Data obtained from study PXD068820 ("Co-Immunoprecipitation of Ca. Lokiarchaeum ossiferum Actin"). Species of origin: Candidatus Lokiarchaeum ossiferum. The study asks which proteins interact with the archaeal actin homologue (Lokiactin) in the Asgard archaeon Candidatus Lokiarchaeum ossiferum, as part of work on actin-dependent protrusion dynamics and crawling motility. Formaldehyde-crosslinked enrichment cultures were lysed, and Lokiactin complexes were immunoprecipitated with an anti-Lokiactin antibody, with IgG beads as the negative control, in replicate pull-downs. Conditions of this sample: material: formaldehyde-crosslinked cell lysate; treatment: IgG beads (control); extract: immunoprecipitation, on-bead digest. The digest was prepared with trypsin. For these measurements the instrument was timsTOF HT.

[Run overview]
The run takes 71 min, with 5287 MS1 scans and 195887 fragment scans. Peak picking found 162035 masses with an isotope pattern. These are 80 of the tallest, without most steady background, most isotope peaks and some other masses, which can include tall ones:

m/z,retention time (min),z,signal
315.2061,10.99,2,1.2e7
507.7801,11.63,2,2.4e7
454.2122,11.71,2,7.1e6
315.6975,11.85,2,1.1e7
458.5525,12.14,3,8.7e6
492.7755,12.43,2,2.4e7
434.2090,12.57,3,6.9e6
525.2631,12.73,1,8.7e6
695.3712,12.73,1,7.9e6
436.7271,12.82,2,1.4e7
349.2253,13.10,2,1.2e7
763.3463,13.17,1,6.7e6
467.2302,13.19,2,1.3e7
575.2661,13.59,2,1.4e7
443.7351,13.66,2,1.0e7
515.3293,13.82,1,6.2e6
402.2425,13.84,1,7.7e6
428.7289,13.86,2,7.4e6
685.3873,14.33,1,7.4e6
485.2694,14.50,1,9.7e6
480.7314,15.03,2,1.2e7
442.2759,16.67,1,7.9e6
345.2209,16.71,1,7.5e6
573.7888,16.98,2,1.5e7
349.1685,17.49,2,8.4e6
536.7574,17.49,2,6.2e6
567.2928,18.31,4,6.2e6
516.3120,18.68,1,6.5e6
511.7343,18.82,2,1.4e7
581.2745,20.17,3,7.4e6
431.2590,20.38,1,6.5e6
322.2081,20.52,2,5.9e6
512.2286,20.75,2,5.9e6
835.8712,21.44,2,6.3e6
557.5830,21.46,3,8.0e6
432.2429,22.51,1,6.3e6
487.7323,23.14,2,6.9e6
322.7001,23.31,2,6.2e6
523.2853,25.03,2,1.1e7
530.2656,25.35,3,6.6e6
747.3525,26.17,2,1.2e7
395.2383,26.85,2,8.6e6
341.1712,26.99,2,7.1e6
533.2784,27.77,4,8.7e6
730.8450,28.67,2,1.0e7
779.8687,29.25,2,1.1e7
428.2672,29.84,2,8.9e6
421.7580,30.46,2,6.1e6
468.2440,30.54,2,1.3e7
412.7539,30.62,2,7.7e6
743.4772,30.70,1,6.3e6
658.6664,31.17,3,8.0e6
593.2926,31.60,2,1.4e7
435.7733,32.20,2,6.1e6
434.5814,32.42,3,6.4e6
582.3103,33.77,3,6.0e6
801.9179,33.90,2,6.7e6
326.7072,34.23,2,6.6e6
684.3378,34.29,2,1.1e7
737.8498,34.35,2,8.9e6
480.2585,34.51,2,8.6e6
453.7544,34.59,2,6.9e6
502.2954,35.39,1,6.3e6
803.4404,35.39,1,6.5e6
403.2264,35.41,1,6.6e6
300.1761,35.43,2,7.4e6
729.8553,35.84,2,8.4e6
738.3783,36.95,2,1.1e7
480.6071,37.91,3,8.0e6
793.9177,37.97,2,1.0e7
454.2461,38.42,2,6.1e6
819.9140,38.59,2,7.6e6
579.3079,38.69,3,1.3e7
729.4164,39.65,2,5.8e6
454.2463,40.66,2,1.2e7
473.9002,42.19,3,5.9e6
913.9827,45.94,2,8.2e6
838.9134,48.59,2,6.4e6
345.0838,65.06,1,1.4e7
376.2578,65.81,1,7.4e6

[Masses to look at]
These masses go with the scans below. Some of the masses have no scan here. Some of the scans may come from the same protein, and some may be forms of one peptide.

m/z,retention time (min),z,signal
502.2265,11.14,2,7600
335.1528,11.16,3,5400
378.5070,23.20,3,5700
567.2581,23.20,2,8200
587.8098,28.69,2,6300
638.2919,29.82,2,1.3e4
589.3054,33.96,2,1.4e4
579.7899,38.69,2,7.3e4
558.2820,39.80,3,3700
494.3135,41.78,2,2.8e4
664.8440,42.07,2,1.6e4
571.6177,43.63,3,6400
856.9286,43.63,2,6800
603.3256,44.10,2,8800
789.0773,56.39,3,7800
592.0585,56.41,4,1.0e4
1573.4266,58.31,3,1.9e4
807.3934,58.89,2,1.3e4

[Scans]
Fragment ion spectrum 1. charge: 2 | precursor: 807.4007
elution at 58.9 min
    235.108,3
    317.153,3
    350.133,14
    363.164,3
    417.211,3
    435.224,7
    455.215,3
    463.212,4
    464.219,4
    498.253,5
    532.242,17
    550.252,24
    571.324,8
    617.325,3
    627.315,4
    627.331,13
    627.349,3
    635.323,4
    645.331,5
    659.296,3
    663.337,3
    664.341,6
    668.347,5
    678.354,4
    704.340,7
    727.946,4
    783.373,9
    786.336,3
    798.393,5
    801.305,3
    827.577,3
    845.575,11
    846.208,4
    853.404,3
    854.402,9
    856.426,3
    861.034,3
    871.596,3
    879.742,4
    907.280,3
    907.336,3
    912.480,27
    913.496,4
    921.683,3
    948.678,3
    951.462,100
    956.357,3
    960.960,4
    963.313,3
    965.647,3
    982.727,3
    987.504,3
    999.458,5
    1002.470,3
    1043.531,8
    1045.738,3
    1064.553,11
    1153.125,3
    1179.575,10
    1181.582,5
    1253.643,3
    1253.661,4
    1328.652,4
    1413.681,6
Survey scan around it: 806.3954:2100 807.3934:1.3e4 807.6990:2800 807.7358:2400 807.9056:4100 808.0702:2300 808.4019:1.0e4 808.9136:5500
Best candidate: SISFDLPADTLC[Carbamidomethyl]FK
Reliability: 0.99
Protein: Aminopeptidase (NEF87_003171, A0ABY6HTP2)
Fragment matches: {"internal SF": 235.108, "b4-H2O+": 417.211, "b4+": 435.224, "b5-H2O+": 532.242, "b5+": 550.252, "b6-H2O+": 645.331, "b6+": 663.337, "y5+": 668.347, "y6+": 783.373, "prec-H2O++": 798.393, "y8+": 951.462, "y9+": 1064.553, "y10+": 1179.575, "y12+": 1413.681}

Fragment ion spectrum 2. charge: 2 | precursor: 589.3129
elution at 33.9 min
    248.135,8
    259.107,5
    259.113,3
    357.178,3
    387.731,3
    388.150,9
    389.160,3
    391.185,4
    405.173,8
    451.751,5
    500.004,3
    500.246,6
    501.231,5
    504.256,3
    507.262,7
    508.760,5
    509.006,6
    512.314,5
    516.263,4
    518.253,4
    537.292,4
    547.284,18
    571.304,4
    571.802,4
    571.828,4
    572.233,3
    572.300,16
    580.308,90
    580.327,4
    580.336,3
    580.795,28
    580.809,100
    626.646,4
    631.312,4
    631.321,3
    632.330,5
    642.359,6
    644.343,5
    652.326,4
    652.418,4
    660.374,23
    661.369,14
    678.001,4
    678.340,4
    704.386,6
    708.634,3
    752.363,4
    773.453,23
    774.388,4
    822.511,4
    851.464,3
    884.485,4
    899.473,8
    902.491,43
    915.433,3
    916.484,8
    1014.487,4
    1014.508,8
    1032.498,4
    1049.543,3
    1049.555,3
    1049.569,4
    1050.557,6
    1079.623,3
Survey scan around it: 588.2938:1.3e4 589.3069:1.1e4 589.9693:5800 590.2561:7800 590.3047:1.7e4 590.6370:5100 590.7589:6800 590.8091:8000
Best candidate: QFELLREDK
Reliability: 0.99
Protein: Aminopeptidase (NEF87_003171, A0ABY6HTP2)
Fragment matches: {"a2+": 248.135, "b2-NH3+": 259.107, "b3-NH3+": 388.150, "y3+": 391.185, "b3+": 405.173, "y7++": 451.751, "b4-H2O+": 500.246, "b4-NH3+": 501.231, "b8-H2O++": 507.262, "b8++": 516.263, "b4+": 518.253, "y4+": 547.284, "prec-H2O++": 580.308, "prec-NH3++": 580.795, "y5-H2O+": 642.359, "y5+": 660.374, "y6+": 773.453, "y7-H2O+": 884.485, "b7-NH3+": 899.473, "y7+": 902.491, "b7+": 916.484, "b8-NH3+": 1014.487, "y8+": 1049.569}

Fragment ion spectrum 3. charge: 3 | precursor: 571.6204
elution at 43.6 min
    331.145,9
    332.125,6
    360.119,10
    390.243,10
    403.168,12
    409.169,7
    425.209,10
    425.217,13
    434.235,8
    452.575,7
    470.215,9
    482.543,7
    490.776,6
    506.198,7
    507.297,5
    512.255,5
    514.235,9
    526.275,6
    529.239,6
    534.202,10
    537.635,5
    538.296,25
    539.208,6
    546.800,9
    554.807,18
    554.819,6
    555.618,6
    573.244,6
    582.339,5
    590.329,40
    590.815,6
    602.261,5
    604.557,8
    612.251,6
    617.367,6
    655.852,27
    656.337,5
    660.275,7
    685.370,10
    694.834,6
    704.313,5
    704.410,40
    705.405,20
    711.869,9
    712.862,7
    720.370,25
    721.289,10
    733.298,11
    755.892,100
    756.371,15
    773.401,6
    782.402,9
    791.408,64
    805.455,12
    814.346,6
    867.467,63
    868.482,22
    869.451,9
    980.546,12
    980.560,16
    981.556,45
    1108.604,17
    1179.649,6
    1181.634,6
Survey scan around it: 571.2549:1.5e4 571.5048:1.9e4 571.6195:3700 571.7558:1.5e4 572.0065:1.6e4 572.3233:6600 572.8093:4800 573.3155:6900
Best candidate: MAAEMAQLYSNISKR
Reliability: 0.99
Protein: Aminopeptidase (NEF87_003171, A0ABY6HTP2)
Fragment matches: {"internal MAQ": 331.145, "internal AEM": 332.125, "y3+": 390.243, "b4+": 403.168, "y7++": 434.235, "y8++": 490.776, "b5+": 534.202, "y9++": 554.807, "y10++": 590.329, "y5+": 617.367, "y11++": 655.852, "y6+": 704.410, "y12-NH3++": 711.869, "y12++": 720.370, "b7+": 733.298, "y13++": 755.892, "y14-H2O++": 782.402, "y14++": 791.408, "y7+": 867.467, "y8+": 980.546, "y9+": 1108.604, "y10+": 1179.649}

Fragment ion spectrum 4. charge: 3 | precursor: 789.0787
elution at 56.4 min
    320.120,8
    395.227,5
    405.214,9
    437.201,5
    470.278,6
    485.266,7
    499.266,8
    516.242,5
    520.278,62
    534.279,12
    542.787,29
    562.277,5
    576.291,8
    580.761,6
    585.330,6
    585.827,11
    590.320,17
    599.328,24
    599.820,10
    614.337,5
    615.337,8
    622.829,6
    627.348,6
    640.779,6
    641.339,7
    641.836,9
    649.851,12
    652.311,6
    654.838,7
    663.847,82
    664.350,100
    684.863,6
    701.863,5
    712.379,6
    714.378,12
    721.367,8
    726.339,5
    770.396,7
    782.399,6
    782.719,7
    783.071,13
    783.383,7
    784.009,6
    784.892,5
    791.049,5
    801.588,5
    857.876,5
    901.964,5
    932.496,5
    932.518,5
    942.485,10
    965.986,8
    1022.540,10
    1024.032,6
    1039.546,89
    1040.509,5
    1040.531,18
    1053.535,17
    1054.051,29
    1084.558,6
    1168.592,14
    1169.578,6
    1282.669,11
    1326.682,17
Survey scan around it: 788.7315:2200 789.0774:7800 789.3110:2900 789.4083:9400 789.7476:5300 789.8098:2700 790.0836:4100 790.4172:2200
Best candidate: MKPIHYNLSLEPDLTAFTFK
Reliability: 0.99
Protein: Aminopeptidase (NEF87_003171, A0ABY6HTP2)
Fragment matches: {"y3+": 395.227, "b4+": 470.278, "b8++": 499.266, "y9++": 520.278, "b9-NH3++": 534.279, "b9++": 542.787, "y10-NH3++": 576.291, "b5-NH3+": 590.320, "b10++": 599.328, "y11++": 641.339, "y11++ isotope": 641.836, "b11-H2O++": 654.838, "b11++": 663.847, "b11++ isotope": 664.350, "y12++": 684.863, "b12++": 712.379, "y6+": 714.378, "b6+": 770.396, "prec-H2O+++": 783.071, "y8+": 942.485, "y9-NH3+": 1022.540, "y9+": 1039.546, "y18++": 1053.535, "b9+": 1084.558, "y10+": 1168.592, "b11+": 1326.682}

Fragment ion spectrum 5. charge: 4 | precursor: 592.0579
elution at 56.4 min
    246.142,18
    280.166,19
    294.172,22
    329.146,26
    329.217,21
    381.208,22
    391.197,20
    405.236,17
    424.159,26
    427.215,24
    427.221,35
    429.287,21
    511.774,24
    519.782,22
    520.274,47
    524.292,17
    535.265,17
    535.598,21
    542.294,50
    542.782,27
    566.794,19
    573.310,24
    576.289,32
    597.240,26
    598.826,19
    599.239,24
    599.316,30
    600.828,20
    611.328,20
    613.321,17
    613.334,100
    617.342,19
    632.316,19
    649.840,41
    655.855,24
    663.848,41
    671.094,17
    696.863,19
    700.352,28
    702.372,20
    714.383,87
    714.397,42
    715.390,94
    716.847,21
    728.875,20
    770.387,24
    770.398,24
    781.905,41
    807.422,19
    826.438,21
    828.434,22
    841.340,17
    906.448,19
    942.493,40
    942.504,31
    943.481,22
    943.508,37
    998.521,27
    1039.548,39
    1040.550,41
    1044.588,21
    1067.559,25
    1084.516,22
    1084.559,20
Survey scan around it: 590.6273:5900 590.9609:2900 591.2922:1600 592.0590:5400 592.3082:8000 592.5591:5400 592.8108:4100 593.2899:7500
Same neutral mass as scan 4, in a different charge state and at about the same time. Recurring here: that scan's b9+, b9++, b10++, b11++, y6+, y8+, y9+ and y9++.
Best candidate: MKPIHYNLSLEPDLTAFTFK
Reliability: 0.90
Protein: Aminopeptidase (NEF87_003171, A0ABY6HTP2)
Fragment matches: {"internal YNL": 391.197, "y7-H2O++": 405.236, "internal SLEP": 427.221, "y9++": 520.274, "y4-H2O+": 524.292, "y4+": 542.294, "b9++": 542.782, "y10-NH3++": 576.289, "b10++": 599.316, "y5+": 613.334, "b11++": 663.848, "y6+": 714.383, "b6+": 770.398, "b14++": 826.438, "y8+": 942.493, "y9+": 1039.548, "y9+ isotope": 1040.550, "b9+": 1084.559}

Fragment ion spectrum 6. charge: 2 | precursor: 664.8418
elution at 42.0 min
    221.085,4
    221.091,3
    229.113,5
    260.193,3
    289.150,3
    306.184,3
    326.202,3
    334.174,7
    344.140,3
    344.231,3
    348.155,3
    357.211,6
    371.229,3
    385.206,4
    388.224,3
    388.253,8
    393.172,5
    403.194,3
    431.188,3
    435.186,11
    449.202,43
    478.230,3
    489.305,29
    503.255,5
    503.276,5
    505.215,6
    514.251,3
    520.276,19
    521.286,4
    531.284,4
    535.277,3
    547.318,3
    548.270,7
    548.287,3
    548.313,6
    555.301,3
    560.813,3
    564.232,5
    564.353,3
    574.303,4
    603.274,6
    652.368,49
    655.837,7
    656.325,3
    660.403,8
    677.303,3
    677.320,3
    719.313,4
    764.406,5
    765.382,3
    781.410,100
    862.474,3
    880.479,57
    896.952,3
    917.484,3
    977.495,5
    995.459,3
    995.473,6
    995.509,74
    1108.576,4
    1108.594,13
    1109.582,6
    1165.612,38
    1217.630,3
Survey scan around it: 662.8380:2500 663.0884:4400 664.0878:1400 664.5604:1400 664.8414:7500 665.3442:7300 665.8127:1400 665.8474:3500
Best candidate: YGLDVEYTQIK
Reliability: 0.99
Protein: Phospholipase D-like domain-containing protein (NEF87_000212, A0ABY6HNF3)
Fragment matches: {"b2+": 221.091, "y2+": 260.193, "a3+": 306.184, "b3+": 334.174, "y3-NH3+": 371.229, "internal GLDV": 385.206, "y3+": 388.253, "b4-H2O+": 431.188, "b4+": 449.202, "y4+": 489.305, "a5+": 520.276, "b5+": 548.270, "y10-H2O++": 574.303, "y5+": 652.368, "prec-H2O++": 655.837, "prec-NH3++": 656.325, "b6+": 677.320, "y6+": 781.410, "y7-H2O+": 862.474, "y7+": 880.479, "y8-H2O+": 977.495, "y8+": 995.509, "y9+": 1108.594, "y10+": 1165.612}

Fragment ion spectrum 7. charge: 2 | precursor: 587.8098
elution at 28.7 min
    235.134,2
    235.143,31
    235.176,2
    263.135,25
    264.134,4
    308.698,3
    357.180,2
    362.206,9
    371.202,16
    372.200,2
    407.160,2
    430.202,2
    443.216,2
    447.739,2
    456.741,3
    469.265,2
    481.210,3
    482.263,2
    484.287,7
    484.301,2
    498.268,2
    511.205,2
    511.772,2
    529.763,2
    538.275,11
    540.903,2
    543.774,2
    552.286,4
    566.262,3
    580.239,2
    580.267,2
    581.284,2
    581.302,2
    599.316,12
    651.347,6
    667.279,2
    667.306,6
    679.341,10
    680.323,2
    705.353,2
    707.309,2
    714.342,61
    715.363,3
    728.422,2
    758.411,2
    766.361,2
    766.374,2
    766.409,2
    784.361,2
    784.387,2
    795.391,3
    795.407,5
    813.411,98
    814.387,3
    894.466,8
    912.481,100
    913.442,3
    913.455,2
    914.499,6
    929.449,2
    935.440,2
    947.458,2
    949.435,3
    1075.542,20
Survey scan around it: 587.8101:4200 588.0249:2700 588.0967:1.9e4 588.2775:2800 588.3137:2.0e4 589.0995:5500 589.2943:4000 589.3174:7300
Best candidate: VYVVDDLHSK
Reliability: 0.99
Protein: Phospholipase D-like domain-containing protein (NEF87_000212, A0ABY6HNF3)
Fragment matches: {"a2+": 235.143, "b2+": 263.135, "b3+": 362.206, "y3+": 371.202, "internal VDDL": 443.216, "y8-H2O++": 447.739, "y8++": 456.741, "y4+": 484.287, "y9-NH3++": 529.763, "y9++": 538.275, "y5-H2O+": 581.302, "y5+": 599.316, "y6+": 714.342, "y7-H2O+": 795.407, "y7+": 813.411, "y8-H2O+": 894.466, "y8+": 912.481, "y9+": 1075.542}

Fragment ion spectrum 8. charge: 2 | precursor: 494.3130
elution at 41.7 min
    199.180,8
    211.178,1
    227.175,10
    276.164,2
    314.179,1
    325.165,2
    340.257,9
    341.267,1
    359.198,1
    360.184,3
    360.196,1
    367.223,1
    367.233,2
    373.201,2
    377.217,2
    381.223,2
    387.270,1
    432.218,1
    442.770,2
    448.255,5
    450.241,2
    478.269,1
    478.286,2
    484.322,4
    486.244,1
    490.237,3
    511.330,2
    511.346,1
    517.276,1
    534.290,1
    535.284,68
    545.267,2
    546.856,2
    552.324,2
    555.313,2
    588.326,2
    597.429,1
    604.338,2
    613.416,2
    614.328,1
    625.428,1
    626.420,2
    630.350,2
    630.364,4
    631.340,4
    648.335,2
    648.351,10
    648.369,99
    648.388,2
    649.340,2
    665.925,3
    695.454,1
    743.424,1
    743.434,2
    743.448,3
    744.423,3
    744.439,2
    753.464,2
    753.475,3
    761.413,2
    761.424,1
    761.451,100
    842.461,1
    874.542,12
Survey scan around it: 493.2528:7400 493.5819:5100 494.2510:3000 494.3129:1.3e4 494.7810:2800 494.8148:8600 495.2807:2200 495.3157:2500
Best candidate: IILIM[Oxidation]GRR
Reliability: 0.50
Protein: FRG domain-containing protein (NEF87_000472, A0ABY6HMS5), if the peptide is right
Fragment matches: {"a2+": 199.180, "b2+": 227.175, "b3+": 340.257, "y6++": 381.223, "y4+": 535.284, "y5-NH3+": 631.340, "y5+": 648.369, "y6-NH3+": 744.423, "y6+": 761.451, "y7+": 874.542}

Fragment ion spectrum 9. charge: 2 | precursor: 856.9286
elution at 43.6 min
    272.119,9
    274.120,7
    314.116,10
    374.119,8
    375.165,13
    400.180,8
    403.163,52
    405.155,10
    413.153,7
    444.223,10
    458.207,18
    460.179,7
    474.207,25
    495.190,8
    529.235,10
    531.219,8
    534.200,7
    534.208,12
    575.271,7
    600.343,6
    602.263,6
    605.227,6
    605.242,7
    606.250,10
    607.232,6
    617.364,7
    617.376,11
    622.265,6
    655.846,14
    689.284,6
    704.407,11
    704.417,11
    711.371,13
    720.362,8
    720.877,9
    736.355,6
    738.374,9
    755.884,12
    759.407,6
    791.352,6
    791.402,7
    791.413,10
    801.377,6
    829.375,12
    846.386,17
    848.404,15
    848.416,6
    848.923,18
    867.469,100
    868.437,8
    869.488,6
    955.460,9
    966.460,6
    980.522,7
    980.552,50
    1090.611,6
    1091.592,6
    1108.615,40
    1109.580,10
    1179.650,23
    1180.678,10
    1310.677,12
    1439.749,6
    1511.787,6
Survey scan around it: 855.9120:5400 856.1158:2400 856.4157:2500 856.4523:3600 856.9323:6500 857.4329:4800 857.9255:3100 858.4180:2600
Same neutral mass as scan 3, at another charge and at about the same time. Shared peaks include that scan's y7+, y8+, y9+, y10+, y11++, y12++, y13++ and y14++.
Best candidate: MAAEMAQLYSNISKR
Reliability: 0.99
Protein: Aminopeptidase (NEF87_003171, A0ABY6HTP2)
Fragment matches: {"b3+": 274.120, "b4+": 403.163, "b5+": 534.208, "y5-NH3+": 600.343, "b6+": 605.242, "y5+": 617.376, "y11++": 655.846, "y6+": 704.407, "y12-H2O++": 711.371, "y12++": 720.362, "y13++": 755.884, "y14++": 791.402, "b8+": 846.386, "prec-NH3++": 848.416, "y7+": 867.469, "y8+": 980.552, "y9-H2O+": 1090.611, "y9-NH3+": 1091.592, "y9+": 1108.615, "y10+": 1179.650, "y11+": 1310.677, "y12+": 1439.749}

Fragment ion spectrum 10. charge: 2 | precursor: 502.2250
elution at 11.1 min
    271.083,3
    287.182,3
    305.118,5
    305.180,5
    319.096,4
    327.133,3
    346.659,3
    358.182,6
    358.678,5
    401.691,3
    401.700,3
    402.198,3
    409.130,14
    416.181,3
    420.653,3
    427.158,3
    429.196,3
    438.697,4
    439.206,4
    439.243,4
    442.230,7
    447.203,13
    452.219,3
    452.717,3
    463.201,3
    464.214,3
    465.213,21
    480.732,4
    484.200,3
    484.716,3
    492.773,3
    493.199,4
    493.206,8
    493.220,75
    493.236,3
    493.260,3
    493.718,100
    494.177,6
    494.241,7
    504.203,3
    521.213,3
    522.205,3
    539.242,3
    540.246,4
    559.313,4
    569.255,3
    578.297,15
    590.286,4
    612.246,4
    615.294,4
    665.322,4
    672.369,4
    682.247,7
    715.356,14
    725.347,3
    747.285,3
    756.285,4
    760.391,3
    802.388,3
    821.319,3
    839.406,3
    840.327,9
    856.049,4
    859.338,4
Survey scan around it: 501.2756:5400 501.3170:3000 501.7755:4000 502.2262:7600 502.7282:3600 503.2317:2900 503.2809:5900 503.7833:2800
Best candidate: QC[Carbamidomethyl]HIC[Carbamidomethyl]GTK
Reliability: 0.99
Protein: Phospholipase D-like domain-containing protein (NEF87_000212, A0ABY6HNF3)
Fragment matches: {"b2-H2O+": 271.083, "y3+": 305.180, "y6++": 358.182, "b3-NH3+": 409.130, "y7-H2O++": 429.196, "y4-H2O+": 447.203, "y4+": 465.213, "prec-H2O++": 493.220, "prec-NH3++": 493.718, "b4+": 539.242, "y5+": 578.297, "b5-NH3+": 682.247, "y6+": 715.356, "b6+": 756.285}

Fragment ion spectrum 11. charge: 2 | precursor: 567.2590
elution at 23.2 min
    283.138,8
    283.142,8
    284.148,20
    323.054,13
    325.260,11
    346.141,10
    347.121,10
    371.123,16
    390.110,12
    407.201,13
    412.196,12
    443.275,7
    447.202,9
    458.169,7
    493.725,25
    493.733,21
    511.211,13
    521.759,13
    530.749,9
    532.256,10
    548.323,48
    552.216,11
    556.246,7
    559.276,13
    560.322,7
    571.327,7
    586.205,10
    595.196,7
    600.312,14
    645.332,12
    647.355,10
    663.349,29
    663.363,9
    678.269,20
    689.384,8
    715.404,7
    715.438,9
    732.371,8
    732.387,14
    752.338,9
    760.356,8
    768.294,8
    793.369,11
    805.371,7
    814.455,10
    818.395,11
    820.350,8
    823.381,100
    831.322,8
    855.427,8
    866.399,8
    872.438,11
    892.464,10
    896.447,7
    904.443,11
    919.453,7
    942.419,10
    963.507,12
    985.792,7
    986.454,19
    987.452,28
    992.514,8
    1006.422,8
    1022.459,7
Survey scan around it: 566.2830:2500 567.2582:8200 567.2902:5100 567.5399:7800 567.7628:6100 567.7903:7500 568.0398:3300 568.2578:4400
Best candidate: FYC[Carbamidomethyl]DIC[Carbamidomethyl]KK
Reliability: 0.99
Protein: Uncharacterized protein (NEF87_003476, A0ABY6HX84)
Fragment matches: {"a2+": 283.142, "y6++": 412.196, "y7++": 493.725, "y4+": 548.323, "internal YC[Carbamidomethyl]DI": 552.216, "b4+": 586.205, "y5-H2O+": 645.332, "y5+": 663.349, "y6-H2O+": 805.371, "y6+": 823.381, "y7+": 986.454}

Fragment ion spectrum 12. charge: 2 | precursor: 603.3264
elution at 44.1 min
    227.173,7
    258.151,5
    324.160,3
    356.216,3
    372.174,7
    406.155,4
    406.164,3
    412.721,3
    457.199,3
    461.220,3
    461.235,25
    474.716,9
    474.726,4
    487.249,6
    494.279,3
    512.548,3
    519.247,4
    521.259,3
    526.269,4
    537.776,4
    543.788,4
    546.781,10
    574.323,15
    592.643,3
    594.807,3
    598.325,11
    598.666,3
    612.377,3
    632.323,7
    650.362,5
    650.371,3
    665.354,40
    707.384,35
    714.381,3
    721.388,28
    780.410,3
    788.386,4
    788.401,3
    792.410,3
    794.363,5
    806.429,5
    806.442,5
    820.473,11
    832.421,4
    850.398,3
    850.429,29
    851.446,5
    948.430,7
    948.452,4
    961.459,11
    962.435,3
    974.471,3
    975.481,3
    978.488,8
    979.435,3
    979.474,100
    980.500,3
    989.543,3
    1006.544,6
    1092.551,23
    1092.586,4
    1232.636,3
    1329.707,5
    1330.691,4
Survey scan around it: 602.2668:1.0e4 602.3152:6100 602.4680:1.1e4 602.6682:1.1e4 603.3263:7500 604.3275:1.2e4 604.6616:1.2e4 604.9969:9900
Best candidate: ILEEFLGQEK
Reliability: 0.99
Protein: Aminopeptidase (NEF87_003171, A0ABY6HTP2)
Fragment matches: {"b2+": 227.173, "b3+": 356.216, "internal LEE": 372.174, "y4+": 461.235, "internal LEEF": 519.247, "y9-H2O++": 537.776, "y9++": 546.781, "y5+": 574.323, "prec-NH3++": 594.807, "b5+": 632.323, "y6+": 721.388, "y7-H2O+": 832.421, "y7+": 850.429, "y8-H2O+": 961.459, "y8-NH3+": 962.435, "y8+": 979.474, "y9+": 1092.551}

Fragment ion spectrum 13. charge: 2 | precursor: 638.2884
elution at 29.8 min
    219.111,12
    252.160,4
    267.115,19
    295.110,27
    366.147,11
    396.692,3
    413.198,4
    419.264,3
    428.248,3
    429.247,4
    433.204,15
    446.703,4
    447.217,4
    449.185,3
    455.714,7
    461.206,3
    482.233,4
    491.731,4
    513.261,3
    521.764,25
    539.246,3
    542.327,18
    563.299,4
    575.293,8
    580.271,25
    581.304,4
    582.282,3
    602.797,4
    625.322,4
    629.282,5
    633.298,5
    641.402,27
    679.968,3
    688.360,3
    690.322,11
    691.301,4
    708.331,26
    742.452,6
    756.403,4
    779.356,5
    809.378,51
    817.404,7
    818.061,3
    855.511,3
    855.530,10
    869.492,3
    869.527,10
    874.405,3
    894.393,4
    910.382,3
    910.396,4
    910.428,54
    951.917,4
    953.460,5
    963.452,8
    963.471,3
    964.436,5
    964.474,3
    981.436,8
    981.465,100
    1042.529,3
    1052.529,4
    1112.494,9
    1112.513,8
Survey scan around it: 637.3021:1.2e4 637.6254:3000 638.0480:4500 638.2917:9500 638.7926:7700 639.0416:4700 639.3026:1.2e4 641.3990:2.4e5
Best candidate: YMATTQFEER
Reliability: 0.99
Protein: Aminopeptidase (NEF87_003171, A0ABY6HTP2)
Fragment matches: {"a2+": 267.115, "b2+": 295.110, "b3+": 366.147, "y3+": 433.204, "b4-H2O+": 449.185, "y7++": 455.714, "y8-H2O++": 482.233, "y4+": 580.271, "prec-H2O++": 629.282, "y5-H2O+": 690.322, "y5-NH3+": 691.301, "y5+": 708.331, "y6+": 809.378, "y7+": 910.428, "y8-H2O+": 963.452, "y8-NH3+": 964.436, "y8+": 981.465, "y9+": 1112.513}

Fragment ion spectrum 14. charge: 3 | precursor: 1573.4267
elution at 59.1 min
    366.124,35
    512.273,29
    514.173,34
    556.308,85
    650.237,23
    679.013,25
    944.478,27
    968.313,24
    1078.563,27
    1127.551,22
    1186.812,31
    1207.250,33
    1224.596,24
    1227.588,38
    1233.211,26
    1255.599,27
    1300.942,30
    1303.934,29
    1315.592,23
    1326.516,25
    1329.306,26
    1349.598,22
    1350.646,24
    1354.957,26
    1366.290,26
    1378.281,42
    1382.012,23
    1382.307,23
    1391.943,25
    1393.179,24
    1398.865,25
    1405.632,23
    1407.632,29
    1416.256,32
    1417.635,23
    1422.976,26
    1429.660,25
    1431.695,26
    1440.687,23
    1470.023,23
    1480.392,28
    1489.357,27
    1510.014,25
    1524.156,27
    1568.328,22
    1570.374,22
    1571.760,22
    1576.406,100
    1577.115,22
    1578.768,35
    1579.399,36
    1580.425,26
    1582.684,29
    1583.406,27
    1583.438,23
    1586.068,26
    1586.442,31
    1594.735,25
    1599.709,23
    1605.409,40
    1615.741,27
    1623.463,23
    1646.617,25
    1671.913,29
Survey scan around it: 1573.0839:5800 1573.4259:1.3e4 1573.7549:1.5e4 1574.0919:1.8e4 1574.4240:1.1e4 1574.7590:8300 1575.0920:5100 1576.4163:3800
Best candidate: unidentified

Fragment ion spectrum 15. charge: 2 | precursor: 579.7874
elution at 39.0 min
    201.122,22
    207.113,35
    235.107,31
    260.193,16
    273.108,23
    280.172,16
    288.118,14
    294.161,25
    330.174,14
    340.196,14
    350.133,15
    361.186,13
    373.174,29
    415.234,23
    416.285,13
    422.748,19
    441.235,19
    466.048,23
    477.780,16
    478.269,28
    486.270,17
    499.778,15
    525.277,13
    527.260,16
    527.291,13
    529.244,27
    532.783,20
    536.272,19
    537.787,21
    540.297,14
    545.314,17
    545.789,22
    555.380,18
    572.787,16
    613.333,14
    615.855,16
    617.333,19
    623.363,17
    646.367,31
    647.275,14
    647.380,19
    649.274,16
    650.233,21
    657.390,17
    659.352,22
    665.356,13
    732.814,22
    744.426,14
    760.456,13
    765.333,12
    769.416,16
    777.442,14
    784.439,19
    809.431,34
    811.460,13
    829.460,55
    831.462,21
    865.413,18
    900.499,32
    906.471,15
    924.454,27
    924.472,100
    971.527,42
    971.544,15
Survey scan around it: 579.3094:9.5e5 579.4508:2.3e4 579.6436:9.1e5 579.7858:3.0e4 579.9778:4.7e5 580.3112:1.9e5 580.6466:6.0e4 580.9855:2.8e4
Best candidate: SFDYGETVLK
Reliability: 0.95
Protein: Aminopeptidase (NEF87_003171, A0ABY6HTP2)
Fragment matches: {"a2+": 207.113, "b2+": 235.107, "y2+": 260.193, "internal GET": 288.118, "b3+": 350.133, "y9-H2O++": 527.260, "y9++": 536.272, "y6+": 646.367, "y7+": 809.431, "y8-H2O+": 906.471, "y8+": 924.472}

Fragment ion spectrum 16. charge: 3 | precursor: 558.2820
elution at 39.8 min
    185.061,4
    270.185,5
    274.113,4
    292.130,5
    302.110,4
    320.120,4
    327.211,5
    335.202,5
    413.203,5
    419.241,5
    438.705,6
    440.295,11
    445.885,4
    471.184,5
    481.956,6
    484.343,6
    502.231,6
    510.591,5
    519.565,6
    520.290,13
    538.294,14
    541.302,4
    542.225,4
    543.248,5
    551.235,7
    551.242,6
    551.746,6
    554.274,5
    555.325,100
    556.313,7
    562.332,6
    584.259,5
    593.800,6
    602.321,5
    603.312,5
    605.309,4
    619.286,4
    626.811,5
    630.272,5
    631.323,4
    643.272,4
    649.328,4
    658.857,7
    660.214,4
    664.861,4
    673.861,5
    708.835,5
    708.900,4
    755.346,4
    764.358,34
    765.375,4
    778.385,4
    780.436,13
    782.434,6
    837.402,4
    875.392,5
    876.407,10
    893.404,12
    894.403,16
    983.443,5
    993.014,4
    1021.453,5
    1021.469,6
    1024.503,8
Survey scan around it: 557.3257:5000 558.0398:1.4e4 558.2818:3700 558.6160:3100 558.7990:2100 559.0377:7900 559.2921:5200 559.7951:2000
Best candidate: RIGLDPQEDETMLR
Reliability: 0.99
Protein: Aminopeptidase (NEF87_003171, A0ABY6HTP2)
Fragment matches: {"b3+": 327.211, "y3+": 419.241, "b4+": 440.295, "y8-H2O++": 502.231, "y4+": 520.290, "b5-NH3+": 538.294, "y9-NH3++": 551.242, "y9-NH3++ isotope": 551.746, "b5+": 555.325, "b11-NH3++": 619.286, "y5-H2O+": 631.323, "y5+": 649.328, "y6+": 764.358, "b7+": 780.436, "y7-H2O+": 875.392, "y7+": 893.404, "y8+": 1021.469, "b9+": 1024.503}

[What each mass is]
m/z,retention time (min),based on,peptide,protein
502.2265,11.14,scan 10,QC[Carbamidomethyl]HIC[Carbamidomethyl]GTK,Phospholipase D-like domain-containing protein (A0ABY6HNF3)
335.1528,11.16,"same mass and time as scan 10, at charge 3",QC[Carbamidomethyl]HIC[Carbamidomethyl]GTK,Phospholipase D-like domain-containing protein (A0ABY6HNF3)
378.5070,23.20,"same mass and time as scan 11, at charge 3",FYC[Carbamidomethyl]DIC[Carbamidomethyl]KK,Uncharacterized protein (A0ABY6HX84)
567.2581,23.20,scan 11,FYC[Carbamidomethyl]DIC[Carbamidomethyl]KK,Uncharacterized protein (A0ABY6HX84)
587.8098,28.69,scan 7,VYVVDDLHSK,Phospholipase D-like domain-containing protein (A0ABY6HNF3)
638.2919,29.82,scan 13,YMATTQFEER,Aminopeptidase (A0ABY6HTP2)
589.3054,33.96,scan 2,QFELLREDK,Aminopeptidase (A0ABY6HTP2)
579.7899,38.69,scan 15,SFDYGETVLK,Aminopeptidase (A0ABY6HTP2)
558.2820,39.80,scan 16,RIGLDPQEDETMLR,Aminopeptidase (A0ABY6HTP2)
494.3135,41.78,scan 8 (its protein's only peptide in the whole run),IILIM[Oxidation]GRR (only a guess),"FRG domain-containing protein (A0ABY6HMS5), if the peptide is right (rests on one peptide)"
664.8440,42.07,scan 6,YGLDVEYTQIK,Phospholipase D-like domain-containing protein (A0ABY6HNF3)
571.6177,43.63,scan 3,MAAEMAQLYSNISKR,Aminopeptidase (A0ABY6HTP2)
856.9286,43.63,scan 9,MAAEMAQLYSNISKR,Aminopeptidase (A0ABY6HTP2)
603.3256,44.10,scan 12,ILEEFLGQEK,Aminopeptidase (A0ABY6HTP2)
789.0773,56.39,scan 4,MKPIHYNLSLEPDLTAFTFK,Aminopeptidase (A0ABY6HTP2)
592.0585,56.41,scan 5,MKPIHYNLSLEPDLTAFTFK,Aminopeptidase (A0ABY6HTP2)
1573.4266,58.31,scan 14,unknown,-
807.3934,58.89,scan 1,SISFDLPADTLC[Carbamidomethyl]FK,Aminopeptidase (A0ABY6HTP2)

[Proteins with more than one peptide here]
- Scans 1, 2, 3, 4, 5, 9, 12, 13, 15 and 16: 8 peptides of Aminopeptidase (NEF87_003171, A0ABY6HTP2). These scans cover residues 1-20, 115-124, 227-236, 386-395, 498-511, 619-632, 658-666 and 813-827 of its 827 residues.
- Scans 6, 7 and 10: 3 peptides of Phospholipase D-like domain-containing protein (NEF87_000212, A0ABY6HNF3). These scans cover residues 86-95, 223-233 and 276-283 of its 301 residues.